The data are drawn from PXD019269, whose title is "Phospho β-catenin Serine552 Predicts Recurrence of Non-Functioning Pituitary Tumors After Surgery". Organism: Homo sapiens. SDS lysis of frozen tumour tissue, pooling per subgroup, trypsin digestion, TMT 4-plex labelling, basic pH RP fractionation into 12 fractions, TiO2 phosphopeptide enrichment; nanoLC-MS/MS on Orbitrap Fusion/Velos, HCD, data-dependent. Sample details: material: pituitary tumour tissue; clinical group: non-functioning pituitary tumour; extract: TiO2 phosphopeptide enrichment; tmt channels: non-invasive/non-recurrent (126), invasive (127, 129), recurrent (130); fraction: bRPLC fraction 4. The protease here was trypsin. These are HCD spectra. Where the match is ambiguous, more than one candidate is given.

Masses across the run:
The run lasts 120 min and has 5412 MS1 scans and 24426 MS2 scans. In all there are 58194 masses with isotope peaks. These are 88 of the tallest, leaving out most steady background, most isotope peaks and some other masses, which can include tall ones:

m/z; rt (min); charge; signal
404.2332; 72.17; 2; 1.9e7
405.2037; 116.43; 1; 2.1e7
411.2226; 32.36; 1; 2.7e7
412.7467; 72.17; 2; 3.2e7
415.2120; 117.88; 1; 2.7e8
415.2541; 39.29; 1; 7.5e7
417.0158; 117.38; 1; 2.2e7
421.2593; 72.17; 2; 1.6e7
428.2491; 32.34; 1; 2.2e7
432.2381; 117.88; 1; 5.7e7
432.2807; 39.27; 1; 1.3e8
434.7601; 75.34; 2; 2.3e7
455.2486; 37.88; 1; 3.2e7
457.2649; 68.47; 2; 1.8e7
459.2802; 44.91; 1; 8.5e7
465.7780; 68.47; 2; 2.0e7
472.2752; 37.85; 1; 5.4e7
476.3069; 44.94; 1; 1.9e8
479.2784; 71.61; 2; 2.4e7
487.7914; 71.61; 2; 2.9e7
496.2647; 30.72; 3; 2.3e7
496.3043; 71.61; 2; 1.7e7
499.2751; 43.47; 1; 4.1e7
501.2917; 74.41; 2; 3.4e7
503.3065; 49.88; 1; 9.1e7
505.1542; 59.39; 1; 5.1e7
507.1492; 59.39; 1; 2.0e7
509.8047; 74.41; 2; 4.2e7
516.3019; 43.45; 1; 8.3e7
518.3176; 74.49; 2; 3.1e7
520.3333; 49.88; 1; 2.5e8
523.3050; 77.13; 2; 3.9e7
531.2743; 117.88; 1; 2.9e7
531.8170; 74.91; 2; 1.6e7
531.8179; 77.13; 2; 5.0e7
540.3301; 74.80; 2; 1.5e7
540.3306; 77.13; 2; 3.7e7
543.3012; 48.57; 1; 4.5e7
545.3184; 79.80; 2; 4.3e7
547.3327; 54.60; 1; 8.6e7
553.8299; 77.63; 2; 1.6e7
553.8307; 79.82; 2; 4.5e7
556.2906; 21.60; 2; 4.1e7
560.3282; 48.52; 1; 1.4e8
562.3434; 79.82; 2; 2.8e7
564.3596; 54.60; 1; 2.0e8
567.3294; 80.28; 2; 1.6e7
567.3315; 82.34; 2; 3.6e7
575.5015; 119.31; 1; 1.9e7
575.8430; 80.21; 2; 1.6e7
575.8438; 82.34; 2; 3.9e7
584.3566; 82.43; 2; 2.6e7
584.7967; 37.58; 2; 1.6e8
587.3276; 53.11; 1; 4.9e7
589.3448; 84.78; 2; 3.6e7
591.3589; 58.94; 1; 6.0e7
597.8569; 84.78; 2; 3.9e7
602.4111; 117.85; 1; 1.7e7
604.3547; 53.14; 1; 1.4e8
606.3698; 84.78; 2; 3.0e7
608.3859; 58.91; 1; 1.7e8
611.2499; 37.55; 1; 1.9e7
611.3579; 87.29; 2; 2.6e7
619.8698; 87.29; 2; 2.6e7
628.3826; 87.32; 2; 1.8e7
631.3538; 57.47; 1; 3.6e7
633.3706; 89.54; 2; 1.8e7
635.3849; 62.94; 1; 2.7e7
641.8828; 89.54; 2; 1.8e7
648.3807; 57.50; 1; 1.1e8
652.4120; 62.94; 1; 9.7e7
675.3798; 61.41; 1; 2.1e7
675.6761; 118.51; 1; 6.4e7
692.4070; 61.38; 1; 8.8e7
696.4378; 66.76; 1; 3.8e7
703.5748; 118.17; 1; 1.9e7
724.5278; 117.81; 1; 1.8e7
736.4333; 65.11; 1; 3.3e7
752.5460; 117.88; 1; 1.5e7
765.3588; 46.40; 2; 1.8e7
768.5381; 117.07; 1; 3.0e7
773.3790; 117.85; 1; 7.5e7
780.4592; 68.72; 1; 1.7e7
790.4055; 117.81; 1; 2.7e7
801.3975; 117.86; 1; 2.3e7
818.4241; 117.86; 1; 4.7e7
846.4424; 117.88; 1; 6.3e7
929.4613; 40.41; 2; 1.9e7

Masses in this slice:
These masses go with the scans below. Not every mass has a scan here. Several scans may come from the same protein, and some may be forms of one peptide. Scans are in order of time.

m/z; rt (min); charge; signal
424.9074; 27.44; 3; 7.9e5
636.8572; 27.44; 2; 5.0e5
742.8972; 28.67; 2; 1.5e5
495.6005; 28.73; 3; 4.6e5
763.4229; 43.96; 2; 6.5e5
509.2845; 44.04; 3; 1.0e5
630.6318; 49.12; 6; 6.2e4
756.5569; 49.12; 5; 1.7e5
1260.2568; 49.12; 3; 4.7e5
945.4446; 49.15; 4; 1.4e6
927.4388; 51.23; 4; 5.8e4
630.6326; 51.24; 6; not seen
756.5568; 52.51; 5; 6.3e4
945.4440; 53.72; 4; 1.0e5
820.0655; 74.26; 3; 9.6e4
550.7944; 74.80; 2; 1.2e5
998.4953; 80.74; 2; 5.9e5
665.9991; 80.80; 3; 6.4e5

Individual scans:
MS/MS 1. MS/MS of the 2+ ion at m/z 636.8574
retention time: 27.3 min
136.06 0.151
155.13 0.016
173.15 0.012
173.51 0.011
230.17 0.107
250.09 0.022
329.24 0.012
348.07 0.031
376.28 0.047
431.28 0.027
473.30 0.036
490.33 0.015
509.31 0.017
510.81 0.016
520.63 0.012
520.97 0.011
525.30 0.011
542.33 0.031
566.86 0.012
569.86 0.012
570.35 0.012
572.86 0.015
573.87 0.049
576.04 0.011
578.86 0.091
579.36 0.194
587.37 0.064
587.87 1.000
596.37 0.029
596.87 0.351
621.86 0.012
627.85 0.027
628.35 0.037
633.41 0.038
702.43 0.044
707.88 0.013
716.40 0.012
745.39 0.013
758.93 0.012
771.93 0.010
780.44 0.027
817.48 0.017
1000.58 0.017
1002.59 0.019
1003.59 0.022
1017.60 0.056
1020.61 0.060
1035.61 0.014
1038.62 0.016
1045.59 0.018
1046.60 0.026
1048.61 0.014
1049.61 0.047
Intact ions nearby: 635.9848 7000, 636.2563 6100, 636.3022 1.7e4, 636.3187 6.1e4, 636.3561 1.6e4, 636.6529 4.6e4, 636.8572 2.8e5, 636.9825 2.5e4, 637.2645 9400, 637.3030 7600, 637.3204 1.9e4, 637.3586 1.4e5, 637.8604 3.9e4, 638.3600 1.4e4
Best match: [TMT6plex]-SRS[Phospho]GSIK[TMT6plex]
Confidence: 90%
Alternatives: [TMT6plex]-SRSGS[Phospho]IK[TMT6plex] (5%)
Fragment ions (top candidate): whole tag (230.17); y1+ (376.28); b2+ (473.30); b3-H3PO4+ (542.33); p-H3PO4++ (587.87); p-H2O++ (627.85); p-NH3++ (628.35); y4+ (633.41); y5-H3PO4+ (702.43)

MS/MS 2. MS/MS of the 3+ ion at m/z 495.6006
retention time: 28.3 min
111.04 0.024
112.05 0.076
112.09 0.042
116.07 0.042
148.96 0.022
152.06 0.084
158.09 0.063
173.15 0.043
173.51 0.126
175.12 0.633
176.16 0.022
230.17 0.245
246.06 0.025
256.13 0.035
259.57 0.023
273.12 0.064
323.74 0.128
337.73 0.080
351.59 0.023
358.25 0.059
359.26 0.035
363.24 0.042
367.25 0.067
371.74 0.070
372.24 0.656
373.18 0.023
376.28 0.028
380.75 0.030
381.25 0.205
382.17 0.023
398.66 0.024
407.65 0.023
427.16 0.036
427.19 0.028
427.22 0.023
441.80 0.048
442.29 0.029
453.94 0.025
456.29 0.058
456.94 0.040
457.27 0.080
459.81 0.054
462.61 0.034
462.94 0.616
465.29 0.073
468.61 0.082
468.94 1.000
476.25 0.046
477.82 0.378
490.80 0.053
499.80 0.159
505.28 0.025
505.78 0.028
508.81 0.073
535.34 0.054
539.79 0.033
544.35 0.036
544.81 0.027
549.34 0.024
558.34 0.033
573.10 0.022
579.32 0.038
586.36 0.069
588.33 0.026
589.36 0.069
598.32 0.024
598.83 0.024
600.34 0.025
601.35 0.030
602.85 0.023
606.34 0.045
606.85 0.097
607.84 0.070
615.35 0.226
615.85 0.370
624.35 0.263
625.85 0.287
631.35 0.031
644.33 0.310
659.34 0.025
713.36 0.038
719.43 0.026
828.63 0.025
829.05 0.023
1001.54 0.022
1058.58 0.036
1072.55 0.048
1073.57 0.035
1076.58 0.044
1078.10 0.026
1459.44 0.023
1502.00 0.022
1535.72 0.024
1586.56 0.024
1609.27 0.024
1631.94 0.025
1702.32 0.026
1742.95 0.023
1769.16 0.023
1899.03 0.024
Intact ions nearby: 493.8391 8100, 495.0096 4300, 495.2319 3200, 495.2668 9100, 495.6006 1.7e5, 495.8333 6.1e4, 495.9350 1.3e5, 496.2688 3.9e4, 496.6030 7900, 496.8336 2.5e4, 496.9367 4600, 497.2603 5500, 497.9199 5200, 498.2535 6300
Best match: [TMT6plex]-SK[TMT6plex]S[Phospho]PASVDR
Confidence: 95%
Alternatives: [TMT6plex]-S[Phospho]K[TMT6plex]SPASVDR (5%)
Fragment ions (top candidate): Imm-R-NH3 (112.09); y1-NH3+ (158.09); y1+ (175.12); whole tag (230.17); int PAS (256.13); y2-NH3+ (273.12); b2++ (337.73); b3-H3PO4++ (372.24); int ASVD (373.18); b5-H3PO4++ (456.29); p-H3PO4+++ (462.94); y4+ (476.25); b6-H3PO4++ (499.80); b5++ (505.28); b5++ M+1 (505.78); b6-H2O++ (539.79); b7-H3PO4++ (549.34); b7++ (598.32); b7++ M+1 (598.83); b8-H3PO4++ (606.85); y6+ (644.33); y7-H3PO4+ (713.36)

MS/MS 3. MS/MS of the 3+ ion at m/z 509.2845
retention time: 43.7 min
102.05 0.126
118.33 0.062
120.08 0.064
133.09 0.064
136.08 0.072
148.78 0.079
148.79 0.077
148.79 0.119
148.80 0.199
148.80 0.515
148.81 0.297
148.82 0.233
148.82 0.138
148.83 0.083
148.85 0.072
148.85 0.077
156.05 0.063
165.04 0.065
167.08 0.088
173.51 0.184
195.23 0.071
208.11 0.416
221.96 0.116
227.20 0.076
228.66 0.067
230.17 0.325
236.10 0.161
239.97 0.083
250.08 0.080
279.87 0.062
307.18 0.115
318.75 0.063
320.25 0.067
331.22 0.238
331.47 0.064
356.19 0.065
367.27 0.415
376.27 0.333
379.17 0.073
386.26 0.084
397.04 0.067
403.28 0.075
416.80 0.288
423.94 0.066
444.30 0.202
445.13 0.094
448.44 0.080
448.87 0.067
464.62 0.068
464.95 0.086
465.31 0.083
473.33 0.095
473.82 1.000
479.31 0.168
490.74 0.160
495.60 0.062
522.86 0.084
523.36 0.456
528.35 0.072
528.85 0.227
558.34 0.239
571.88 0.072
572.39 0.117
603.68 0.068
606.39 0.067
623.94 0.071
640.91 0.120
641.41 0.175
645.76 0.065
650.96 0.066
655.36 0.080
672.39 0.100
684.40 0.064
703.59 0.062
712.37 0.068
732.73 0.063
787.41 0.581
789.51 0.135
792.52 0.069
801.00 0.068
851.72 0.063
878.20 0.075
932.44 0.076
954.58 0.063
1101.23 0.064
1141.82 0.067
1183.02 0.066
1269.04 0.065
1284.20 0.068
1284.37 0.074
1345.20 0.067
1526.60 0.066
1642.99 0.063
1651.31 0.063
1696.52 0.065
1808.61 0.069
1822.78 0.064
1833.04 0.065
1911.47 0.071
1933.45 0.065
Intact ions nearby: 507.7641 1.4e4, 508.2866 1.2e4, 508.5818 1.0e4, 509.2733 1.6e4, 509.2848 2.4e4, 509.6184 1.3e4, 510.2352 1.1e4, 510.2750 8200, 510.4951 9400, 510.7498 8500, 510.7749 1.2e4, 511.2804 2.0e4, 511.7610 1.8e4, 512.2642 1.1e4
Best match: [Acetyl]-SSS[Phospho]PVNVK[TMT6plex]K[TMT6plex]
Confidence: 90%
Fragment ions: a1+ (102.05); whole tag (230.17); y2++ (367.27); y1+ (376.27); y3++ (416.80); y4-NH3++ (465.31); y4++ (473.82); y5++ (523.36); y6++ (571.88)

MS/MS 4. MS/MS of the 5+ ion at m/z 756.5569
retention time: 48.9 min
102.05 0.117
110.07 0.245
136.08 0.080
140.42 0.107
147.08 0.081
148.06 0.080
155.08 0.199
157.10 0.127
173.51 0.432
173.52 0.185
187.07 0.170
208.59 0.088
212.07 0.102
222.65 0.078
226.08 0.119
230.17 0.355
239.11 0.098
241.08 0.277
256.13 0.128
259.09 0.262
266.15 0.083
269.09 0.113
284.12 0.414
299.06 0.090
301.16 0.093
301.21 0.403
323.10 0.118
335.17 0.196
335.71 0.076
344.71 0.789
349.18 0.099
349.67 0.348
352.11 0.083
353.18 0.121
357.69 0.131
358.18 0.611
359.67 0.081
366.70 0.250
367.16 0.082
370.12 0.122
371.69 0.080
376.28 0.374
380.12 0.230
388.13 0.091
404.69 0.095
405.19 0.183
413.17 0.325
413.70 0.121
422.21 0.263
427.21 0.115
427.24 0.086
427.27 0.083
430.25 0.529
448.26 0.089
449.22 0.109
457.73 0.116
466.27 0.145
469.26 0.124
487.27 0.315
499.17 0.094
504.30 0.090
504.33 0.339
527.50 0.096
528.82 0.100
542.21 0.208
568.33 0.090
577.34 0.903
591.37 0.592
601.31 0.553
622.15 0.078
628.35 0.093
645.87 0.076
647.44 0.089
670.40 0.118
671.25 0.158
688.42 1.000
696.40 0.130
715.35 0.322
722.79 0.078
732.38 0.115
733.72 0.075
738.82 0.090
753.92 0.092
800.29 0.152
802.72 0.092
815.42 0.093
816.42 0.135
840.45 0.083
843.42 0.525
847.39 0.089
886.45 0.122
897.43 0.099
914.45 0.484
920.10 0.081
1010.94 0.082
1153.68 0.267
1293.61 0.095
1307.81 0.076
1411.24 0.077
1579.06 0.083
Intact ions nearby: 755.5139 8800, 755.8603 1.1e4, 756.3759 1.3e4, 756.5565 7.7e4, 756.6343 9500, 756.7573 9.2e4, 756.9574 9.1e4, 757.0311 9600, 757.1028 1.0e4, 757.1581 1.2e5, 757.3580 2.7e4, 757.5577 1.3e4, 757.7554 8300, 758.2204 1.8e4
Best match: [TMT6plex]-AEGNNQAPGEEEEEEEEATN[Deamidated]THPPASLPSQK[TMT6plex]
Confidence: 90%
Fragment ions: Imm-E (102.05); Imm-H (110.07); int PG (155.08); int EG (187.07); whole tag (230.17); int TH (239.11); int EE-H2O (241.08); int PAS (256.13); int EE (259.09); int PPA (266.15); int PGE (284.12); b1+ (301.21); y4-H2O++ (335.71); y4++ (344.71); int PPAS (353.18); int EEE-H2O (370.12); y1+ (376.28); int EEE (388.13); int PGEE (413.17); b2+ (430.25); int PPASL (466.27); b3-H2O+ (469.26); b3+ (487.27); y2+ (504.33); y8++ (528.82); int PGEEE (542.21); y9-H2O++ (568.33); y9++ (577.34); y3+ (591.37); b4+ (601.31); y10++ (645.87); y4-H2O+ (670.40); int PGEEEE (671.25); y4+ (688.42); y11++ (696.40); b5+ (715.35); a6+ (815.42); b6+ (843.42); a7+ (886.45); b7-NH3+ (897.43); b7+ (914.45); y9+ (1153.68)

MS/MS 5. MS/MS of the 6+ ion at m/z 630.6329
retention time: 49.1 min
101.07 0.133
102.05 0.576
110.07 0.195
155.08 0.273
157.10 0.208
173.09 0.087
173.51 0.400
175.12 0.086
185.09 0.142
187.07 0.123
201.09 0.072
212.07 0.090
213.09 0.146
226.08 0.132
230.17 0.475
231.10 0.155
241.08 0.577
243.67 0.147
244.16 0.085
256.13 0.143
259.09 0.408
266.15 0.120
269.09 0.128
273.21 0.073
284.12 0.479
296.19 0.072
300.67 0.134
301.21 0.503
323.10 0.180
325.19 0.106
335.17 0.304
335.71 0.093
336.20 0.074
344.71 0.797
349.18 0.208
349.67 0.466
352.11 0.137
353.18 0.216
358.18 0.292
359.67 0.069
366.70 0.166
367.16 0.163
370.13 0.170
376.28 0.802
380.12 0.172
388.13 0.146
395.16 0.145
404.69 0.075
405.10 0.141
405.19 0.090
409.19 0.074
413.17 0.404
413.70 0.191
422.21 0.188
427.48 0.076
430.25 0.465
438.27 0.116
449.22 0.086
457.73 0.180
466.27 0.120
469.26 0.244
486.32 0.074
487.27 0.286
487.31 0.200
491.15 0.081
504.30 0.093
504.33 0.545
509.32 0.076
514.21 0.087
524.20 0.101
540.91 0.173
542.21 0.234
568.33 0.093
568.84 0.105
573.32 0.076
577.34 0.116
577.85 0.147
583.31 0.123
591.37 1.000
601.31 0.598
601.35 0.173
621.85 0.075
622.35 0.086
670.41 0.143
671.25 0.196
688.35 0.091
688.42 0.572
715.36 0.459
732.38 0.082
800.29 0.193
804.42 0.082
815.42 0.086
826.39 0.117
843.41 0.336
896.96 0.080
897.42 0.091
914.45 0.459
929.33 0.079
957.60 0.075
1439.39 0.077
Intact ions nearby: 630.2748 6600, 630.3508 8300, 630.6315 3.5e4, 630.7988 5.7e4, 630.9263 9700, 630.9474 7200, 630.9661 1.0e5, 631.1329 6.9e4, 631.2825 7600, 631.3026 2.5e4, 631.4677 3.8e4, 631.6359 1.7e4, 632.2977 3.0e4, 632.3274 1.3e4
Same neutral mass as scan 4, at another charge and at about the same time. Recurring here: scan 4's b6+, b7+, y1+, y2+, y3+, y4+, y4++ and y9++.
Best match: [TMT6plex]-AEGNNQAPGEEEEEEEEATN[Deamidated]THPPASLPSQK[TMT6plex]
Confidence: 65%
Alternatives: [TMT6plex]-AEGNNQAPGEEEEEEEEATNTHPPASLPSQK[TMT6plex] via the M+1 peak (10%)
Fragment ions (top candidate): Imm-Q (101.07); Imm-E (102.05); Imm-H (110.07); int PG (155.08); int PS-CO (157.10); int AT (173.09); int PS (185.09); int EG (187.07); int EA (201.09); whole tag (230.17); int EE-CO (231.10); int EE-H2O (241.08); y2-NH3++ (244.16); int PAS (256.13); int EE (259.09); int PPA (266.15); a1+ (273.21); int PGE (284.12); y3++ (296.19); b1+ (301.21); y4-H2O++ (335.71); y4-NH3++ (336.20); y4++ (344.71); int PPAS (353.18); int EEE-H2O (370.13); y1+ (376.28); int EEE (388.13); int PGEE (413.17); b2+ (430.25); int PPASL (466.27); b3-H2O+ (469.26); y2-H2O+ (486.32); b3+ (487.27); y2-NH3+ (487.31); y2+ (504.33); int PGEEE (542.21); y9-H2O++ (568.33); y9-H2O++ M+1 (568.84); y9++ (577.34); y9++ M+1 (577.85); b4-H2O+ (583.31); y3+ (591.37); y4-H2O+ (670.41); int PGEEEE (671.25); y4+ (688.42); b5+ (715.36); a6+ (815.42); b6-NH3+ (826.39); b6+ (843.41); b7-NH3+ (897.42); b7+ (914.45)

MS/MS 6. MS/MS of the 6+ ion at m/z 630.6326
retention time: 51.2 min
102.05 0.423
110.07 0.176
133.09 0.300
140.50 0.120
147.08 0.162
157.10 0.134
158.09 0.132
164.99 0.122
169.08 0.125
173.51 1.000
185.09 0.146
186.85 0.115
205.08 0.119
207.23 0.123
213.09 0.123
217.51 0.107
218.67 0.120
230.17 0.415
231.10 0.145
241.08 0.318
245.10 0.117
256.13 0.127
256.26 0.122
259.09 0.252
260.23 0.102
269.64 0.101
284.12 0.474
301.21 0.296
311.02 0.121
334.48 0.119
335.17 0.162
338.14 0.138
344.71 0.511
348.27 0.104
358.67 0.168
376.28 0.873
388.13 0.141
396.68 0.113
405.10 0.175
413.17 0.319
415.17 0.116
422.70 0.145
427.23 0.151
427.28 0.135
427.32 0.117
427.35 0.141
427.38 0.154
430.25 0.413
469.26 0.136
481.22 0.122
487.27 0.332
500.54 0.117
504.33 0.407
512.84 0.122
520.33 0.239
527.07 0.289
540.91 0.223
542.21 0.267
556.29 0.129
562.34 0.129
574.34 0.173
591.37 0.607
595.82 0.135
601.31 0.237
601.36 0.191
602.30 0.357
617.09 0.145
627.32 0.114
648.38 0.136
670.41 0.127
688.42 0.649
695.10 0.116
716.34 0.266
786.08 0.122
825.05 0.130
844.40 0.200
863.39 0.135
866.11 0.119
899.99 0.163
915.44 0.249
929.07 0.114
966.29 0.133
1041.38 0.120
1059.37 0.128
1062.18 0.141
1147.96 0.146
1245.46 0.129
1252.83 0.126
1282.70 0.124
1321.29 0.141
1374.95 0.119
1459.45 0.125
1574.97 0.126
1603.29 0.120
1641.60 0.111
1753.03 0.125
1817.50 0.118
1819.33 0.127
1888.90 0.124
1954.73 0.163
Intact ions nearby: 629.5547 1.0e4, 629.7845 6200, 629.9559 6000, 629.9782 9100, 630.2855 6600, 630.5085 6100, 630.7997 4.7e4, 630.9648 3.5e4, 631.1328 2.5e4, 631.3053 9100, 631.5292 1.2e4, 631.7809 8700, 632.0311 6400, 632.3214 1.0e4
The same neutral mass as scan 4, in a different charge state, but 2 min later. A modification may sit on another residue here, which would move the fragments between the two sites. Shared peaks include scan 4's b1+, b2+, b3+, y1+, y2+, y3+, y4+ and y4++.
Best match: [TMT6plex]-AEGN[Deamidated]NQAPGEEEEEEEEATNTHPPASLPSQK[TMT6plex]
Confidence: 65%
Alternatives: [TMT6plex]-AEGNN[Deamidated]QAPGEEEEEEEEATNTHPPASLPSQK[TMT6plex] (20%)
Fragment ions (top candidate): Imm-E (102.05); Imm-H (110.07); whole tag (230.17); int PAS (256.13); int PGE (284.12); b1+ (301.21); y4++ (344.71); y1+ (376.28); int EEE (388.13); int PGEE (413.17); b2+ (430.25); b3-H2O+ (469.26); b3+ (487.27); y2+ (504.33); int PGEEE (542.21); y3-NH3+ (574.34); y3+ (591.37); b4+ (602.30); y4-H2O+ (670.41); y4+ (688.42); b5+ (716.34); b6+ (844.40); b7+ (915.44)

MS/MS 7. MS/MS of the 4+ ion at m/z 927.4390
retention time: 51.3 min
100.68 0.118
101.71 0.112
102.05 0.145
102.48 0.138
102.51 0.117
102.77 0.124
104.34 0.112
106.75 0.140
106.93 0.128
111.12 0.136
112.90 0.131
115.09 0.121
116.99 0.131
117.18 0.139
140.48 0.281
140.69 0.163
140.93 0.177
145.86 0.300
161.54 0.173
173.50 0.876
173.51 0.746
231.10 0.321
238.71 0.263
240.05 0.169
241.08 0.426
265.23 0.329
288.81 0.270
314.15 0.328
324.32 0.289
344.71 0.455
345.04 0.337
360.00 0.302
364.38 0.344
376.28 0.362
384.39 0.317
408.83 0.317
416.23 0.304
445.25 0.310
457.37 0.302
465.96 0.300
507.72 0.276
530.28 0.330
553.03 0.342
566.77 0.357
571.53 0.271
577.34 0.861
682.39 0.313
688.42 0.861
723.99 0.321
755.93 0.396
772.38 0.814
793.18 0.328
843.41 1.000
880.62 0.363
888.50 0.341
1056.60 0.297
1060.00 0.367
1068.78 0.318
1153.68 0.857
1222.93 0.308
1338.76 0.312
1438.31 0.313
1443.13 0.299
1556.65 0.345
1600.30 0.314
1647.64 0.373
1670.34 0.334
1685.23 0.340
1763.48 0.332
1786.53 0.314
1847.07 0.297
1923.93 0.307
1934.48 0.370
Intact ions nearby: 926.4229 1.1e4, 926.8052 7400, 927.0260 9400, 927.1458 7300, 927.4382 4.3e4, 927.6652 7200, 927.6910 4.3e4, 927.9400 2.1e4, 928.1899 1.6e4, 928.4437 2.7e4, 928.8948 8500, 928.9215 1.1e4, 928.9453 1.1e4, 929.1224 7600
Relative to scan 4, this peptide measures about 72.02 Da lighter. Recurring here: scan 4's y1+, y4+, y4++, y9+ and y9++.
Best match: [TMT6plex]-EGNNQAPGEEEEEEEEATNTHPPASLPSQK[TMT6plex]
Confidence: 90%
Fragment ions: Imm-E (102.05); int NQA (314.15); y4++ (344.71); y1+ (376.28); b2+ (416.23); b3+ (530.28); y9++ (577.34); y4+ (688.42); b5+ (772.38); b6+ (843.41); y9+ (1153.68)

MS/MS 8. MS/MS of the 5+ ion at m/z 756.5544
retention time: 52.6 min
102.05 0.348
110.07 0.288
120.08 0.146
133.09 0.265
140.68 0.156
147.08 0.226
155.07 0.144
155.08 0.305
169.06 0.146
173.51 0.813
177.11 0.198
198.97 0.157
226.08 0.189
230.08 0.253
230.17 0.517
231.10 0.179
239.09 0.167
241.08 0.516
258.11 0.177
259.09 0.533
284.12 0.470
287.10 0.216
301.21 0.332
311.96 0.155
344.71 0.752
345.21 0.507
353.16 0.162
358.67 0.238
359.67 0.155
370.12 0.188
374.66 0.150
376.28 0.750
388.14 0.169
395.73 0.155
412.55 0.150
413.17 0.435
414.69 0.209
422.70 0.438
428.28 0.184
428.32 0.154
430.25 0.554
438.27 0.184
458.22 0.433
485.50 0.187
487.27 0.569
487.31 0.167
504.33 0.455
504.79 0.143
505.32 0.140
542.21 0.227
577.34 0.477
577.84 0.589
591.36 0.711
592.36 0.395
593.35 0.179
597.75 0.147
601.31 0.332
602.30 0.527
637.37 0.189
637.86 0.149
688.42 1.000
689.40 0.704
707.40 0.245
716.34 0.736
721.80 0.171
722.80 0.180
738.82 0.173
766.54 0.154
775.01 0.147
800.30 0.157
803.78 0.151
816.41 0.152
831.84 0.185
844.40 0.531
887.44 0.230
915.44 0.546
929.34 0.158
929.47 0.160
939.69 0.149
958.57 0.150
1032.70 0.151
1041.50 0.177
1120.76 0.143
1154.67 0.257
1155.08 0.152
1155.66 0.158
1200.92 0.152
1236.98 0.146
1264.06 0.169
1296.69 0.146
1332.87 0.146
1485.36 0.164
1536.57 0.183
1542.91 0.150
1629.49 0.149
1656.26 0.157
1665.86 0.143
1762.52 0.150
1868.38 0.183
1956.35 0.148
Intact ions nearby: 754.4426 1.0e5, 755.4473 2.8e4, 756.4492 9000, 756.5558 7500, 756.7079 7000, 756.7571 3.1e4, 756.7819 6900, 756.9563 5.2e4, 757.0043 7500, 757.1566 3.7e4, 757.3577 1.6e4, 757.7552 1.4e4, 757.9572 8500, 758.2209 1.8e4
The same precursor as scan 4, but 4 min later. A modification may sit on another residue here, which would move the fragments between the two sites. Shared peaks include that scan's b2+, b3+, y1+, y2+, y3+, y4+, y4++ and y9++.
Best match: [TMT6plex]-AEGN[Deamidated]NQAPGEEEEEEEEATNTHPPASLPSQK[TMT6plex]
Confidence: 60%
Alternatives: [TMT6plex]-AEGNN[Deamidated]QAPGEEEEEEEEATNTHPPASLPSQK[TMT6plex] (30%)
Fragment ions (top candidate): Imm-E (102.05); Imm-H (110.07); whole tag (230.17); int PGE (284.12); int GN[Deamidated]N (287.10); b1+ (301.21); y4++ (344.71); int NTH (353.16); int EEE-H2O (370.12); y1+ (376.28); int EEE (388.14); int PGEE (413.17); b2+ (430.25); b3+ (487.27); y2-NH3+ (487.31); y2+ (504.33); int PGEEE (542.21); y9++ (577.34); y9++ M+1 (577.84); y3+ (591.36); b4+ (602.30); y4+ (688.42); b5+ (716.34); a6+ (816.41); b6+ (844.40); a7+ (887.44); b7+ (915.44)

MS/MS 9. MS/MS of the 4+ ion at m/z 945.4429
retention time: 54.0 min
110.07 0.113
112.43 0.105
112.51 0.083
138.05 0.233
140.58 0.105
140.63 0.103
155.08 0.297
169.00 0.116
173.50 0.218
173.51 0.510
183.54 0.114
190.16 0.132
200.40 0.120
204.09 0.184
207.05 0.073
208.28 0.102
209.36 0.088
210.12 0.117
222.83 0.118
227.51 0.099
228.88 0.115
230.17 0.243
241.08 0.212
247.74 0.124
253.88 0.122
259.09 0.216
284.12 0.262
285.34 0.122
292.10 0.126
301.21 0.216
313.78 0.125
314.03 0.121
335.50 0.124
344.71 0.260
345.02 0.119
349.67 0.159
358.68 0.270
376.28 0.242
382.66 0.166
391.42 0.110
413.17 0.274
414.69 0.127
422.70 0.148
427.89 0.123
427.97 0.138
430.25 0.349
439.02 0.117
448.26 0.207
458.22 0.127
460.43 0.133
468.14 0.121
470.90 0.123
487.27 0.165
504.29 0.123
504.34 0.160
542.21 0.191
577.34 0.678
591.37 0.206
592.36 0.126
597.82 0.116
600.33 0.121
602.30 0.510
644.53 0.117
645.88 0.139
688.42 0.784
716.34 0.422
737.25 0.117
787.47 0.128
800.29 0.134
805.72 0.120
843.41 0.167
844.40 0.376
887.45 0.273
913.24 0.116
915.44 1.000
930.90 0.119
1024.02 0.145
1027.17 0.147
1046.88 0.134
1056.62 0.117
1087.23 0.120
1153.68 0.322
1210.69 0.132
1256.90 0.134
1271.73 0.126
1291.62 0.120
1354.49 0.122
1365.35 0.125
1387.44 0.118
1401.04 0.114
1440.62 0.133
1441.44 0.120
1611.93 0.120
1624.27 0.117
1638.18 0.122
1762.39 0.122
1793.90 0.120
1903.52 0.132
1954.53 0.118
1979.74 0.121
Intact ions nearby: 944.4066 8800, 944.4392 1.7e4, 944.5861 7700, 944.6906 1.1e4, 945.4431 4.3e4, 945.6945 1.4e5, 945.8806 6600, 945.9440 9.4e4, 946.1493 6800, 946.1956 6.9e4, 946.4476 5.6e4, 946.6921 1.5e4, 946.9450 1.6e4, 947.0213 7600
The same neutral mass as scan 4, in a different charge state, but 5 min later. A modification may sit on another residue here, which would move the fragments between the two sites. Shared peaks include that scan's y1+, y2+, y3+, y4+, y4++, y9+, y9++ and y10++.
Best match: [TMT6plex]-AEGN[Deamidated]NQAPGEEEEEEEEATNTHPPASLPSQK[TMT6plex]
Confidence: 85%
Fragment ions: Imm-H (110.07); whole tag (230.17); int PGE (284.12); b1+ (301.21); y4++ (344.71); y1+ (376.28); int PGEE (413.17); b2+ (430.25); b3+ (487.27); y2+ (504.34); int PGEEE (542.21); y9++ (577.34); y3+ (591.37); y3+ M+1 (592.36); b4+ (602.30); y10++ (645.88); y4+ (688.42); b5+ (716.34); b6+ (844.40); a7+ (887.45); b7+ (915.44); y17-H2O++ (1024.02); y8+ (1056.62); y9+ (1153.68)

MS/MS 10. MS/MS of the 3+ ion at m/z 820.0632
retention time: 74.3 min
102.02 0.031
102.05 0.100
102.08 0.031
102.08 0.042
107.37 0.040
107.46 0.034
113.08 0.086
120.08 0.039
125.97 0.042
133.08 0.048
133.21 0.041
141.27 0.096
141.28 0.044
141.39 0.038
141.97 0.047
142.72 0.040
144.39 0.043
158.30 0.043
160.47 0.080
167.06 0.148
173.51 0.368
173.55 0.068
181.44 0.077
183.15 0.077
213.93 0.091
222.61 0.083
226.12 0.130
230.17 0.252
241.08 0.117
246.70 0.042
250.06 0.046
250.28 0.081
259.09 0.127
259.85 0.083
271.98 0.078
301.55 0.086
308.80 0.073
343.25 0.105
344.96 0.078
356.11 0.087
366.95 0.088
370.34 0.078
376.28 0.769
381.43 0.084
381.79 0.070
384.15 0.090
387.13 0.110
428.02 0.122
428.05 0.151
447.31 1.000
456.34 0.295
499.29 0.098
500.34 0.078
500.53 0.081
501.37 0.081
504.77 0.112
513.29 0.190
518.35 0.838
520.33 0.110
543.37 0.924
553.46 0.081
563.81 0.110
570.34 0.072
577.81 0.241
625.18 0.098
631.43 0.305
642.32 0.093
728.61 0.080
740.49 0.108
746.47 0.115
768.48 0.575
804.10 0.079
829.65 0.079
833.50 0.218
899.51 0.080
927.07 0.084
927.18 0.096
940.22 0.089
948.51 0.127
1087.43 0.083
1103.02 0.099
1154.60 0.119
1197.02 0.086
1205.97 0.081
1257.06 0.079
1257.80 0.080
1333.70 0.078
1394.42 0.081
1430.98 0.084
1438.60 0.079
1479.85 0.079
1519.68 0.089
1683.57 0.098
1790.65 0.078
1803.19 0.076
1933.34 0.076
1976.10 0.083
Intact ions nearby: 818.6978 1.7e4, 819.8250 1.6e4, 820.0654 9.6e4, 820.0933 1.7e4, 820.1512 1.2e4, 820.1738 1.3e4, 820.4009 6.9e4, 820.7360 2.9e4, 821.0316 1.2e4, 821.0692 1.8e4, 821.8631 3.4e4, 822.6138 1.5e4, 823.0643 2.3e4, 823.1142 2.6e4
Best match: [TMT6plex]-LLSPQMS[Phospho]GEEEDSDLAAK[TMT6plex]
Confidence: 99%
Fragment ions: Imm-E (102.05); int PQ (226.12); whole tag (230.17); int EE-H2O (241.08); int EE (259.09); b1+ (343.25); y1+ (376.28); y2+ (447.31); b2+ (456.34); y3-H2O+ (500.34); y3+ (518.35); b3+ (543.37); y4+ (631.43); a5+ (740.49); y5+ (746.47); b5+ (768.48); y6+ (833.50); y7+ (948.51); b9-H3PO4+ (1154.60)

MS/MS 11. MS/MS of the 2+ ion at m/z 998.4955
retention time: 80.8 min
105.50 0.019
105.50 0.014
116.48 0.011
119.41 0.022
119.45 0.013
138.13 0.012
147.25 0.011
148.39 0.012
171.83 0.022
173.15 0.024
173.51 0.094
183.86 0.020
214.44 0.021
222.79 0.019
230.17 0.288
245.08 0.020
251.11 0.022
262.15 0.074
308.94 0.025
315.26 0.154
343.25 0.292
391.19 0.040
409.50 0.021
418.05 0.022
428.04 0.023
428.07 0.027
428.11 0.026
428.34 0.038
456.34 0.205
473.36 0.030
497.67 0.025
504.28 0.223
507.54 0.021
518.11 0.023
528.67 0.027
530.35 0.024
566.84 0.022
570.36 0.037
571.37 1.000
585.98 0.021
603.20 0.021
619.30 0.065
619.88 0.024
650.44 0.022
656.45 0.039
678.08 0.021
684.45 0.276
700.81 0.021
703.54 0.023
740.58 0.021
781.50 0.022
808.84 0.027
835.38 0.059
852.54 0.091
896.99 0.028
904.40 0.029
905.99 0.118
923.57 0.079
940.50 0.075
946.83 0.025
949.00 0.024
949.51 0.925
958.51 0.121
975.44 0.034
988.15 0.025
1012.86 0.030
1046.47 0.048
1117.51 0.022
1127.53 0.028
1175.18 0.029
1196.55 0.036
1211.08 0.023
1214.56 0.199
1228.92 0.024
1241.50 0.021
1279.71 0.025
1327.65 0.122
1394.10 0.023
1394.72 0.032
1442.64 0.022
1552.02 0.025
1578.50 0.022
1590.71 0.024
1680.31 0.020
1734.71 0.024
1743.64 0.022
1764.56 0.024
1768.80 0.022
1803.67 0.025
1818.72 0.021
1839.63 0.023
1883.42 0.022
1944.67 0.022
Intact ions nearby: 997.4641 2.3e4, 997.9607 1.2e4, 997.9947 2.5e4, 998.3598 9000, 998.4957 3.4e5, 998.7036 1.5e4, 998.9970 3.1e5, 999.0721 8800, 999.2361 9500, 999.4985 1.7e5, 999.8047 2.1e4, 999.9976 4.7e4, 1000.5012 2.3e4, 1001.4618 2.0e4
Best match: [TMT6plex]-LLDLPAAAS[Phospho]SEDIERS
Confidence: 95%
Fragment ions: whole tag (230.17); int ED (245.08); y2+ (262.15); a1+ (315.26); b1+ (343.25); y3+ (391.19); a2+ (428.34); b2+ (456.34); y4+ (504.28); b3+ (571.37); y5+ (619.30); a4+ (656.45); b4+ (684.45); b5+ (781.50); y7+ (835.38); b6+ (852.54); b15-H3PO4++ (896.99); y8-H3PO4+ (904.40); b7+ (923.57); p-H3PO4++ (949.51); y9-H3PO4+ (975.44); y10-H3PO4+ (1046.47); y11-H3PO4+ (1117.51); y12-H3PO4+ (1214.56); b11-H3PO4+ (1279.71); y13-H3PO4+ (1327.65)

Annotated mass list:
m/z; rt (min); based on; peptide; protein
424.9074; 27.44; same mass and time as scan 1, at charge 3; [TMT6plex]-SRS[Phospho]GSIK[TMT6plex] (site uncertain); SRSF7
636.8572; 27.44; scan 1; [TMT6plex]-SRS[Phospho]GSIK[TMT6plex] (site uncertain); SRSF7
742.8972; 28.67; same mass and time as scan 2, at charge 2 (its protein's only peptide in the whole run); [TMT6plex]-SK[TMT6plex]S[Phospho]PASVDR (site uncertain); SRSF5 (rests on one peptide)
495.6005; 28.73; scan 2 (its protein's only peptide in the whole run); [TMT6plex]-SK[TMT6plex]S[Phospho]PASVDR (site uncertain); SRSF5 (rests on one peptide)
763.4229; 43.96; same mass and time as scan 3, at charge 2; [Acetyl]-SSS[Phospho]PVNVK[TMT6plex]K[TMT6plex]; HNRNPU
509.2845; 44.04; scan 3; [Acetyl]-SSS[Phospho]PVNVK[TMT6plex]K[TMT6plex]; HNRNPU
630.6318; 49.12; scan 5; [TMT6plex]-AEGNNQAPGEEEEEEEEATN[Deamidated]THPPASLPSQK[TMT6plex] (uncertain); CHGA, if the peptide is right
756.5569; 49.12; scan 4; [TMT6plex]-AEGNNQAPGEEEEEEEEATN[Deamidated]THPPASLPSQK[TMT6plex]; CHGA
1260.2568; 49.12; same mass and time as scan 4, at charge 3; [TMT6plex]-AEGNNQAPGEEEEEEEEATN[Deamidated]THPPASLPSQK[TMT6plex]; CHGA
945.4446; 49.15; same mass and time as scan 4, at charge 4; [TMT6plex]-AEGNNQAPGEEEEEEEEATN[Deamidated]THPPASLPSQK[TMT6plex]; CHGA
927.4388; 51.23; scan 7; [TMT6plex]-EGNNQAPGEEEEEEEEATNTHPPASLPSQK[TMT6plex]; CHGA
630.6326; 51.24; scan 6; [TMT6plex]-AEGN[Deamidated]NQAPGEEEEEEEEATNTHPPASLPSQK[TMT6plex] (site uncertain); CHGA
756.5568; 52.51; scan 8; [TMT6plex]-AEGN[Deamidated]NQAPGEEEEEEEEATNTHPPASLPSQK[TMT6plex] (site uncertain); CHGA
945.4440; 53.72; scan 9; [TMT6plex]-AEGN[Deamidated]NQAPGEEEEEEEEATNTHPPASLPSQK[TMT6plex]; CHGA
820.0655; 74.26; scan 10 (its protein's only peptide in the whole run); [TMT6plex]-LLSPQMS[Phospho]GEEEDSDLAAK[TMT6plex]; HTT (rests on one peptide)
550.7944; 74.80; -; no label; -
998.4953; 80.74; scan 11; [TMT6plex]-LLDLPAAAS[Phospho]SEDIERS; GAL
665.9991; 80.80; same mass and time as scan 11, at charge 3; [TMT6plex]-LLDLPAAAS[Phospho]SEDIERS; GAL

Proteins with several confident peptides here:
- Scans 4, 6, 7, 8 and 9: 2 peptides of Chromogranin-A (CHGA, P10645). These scans cover residues 163-193 of its 457 residues. Scan 5 may belong here too.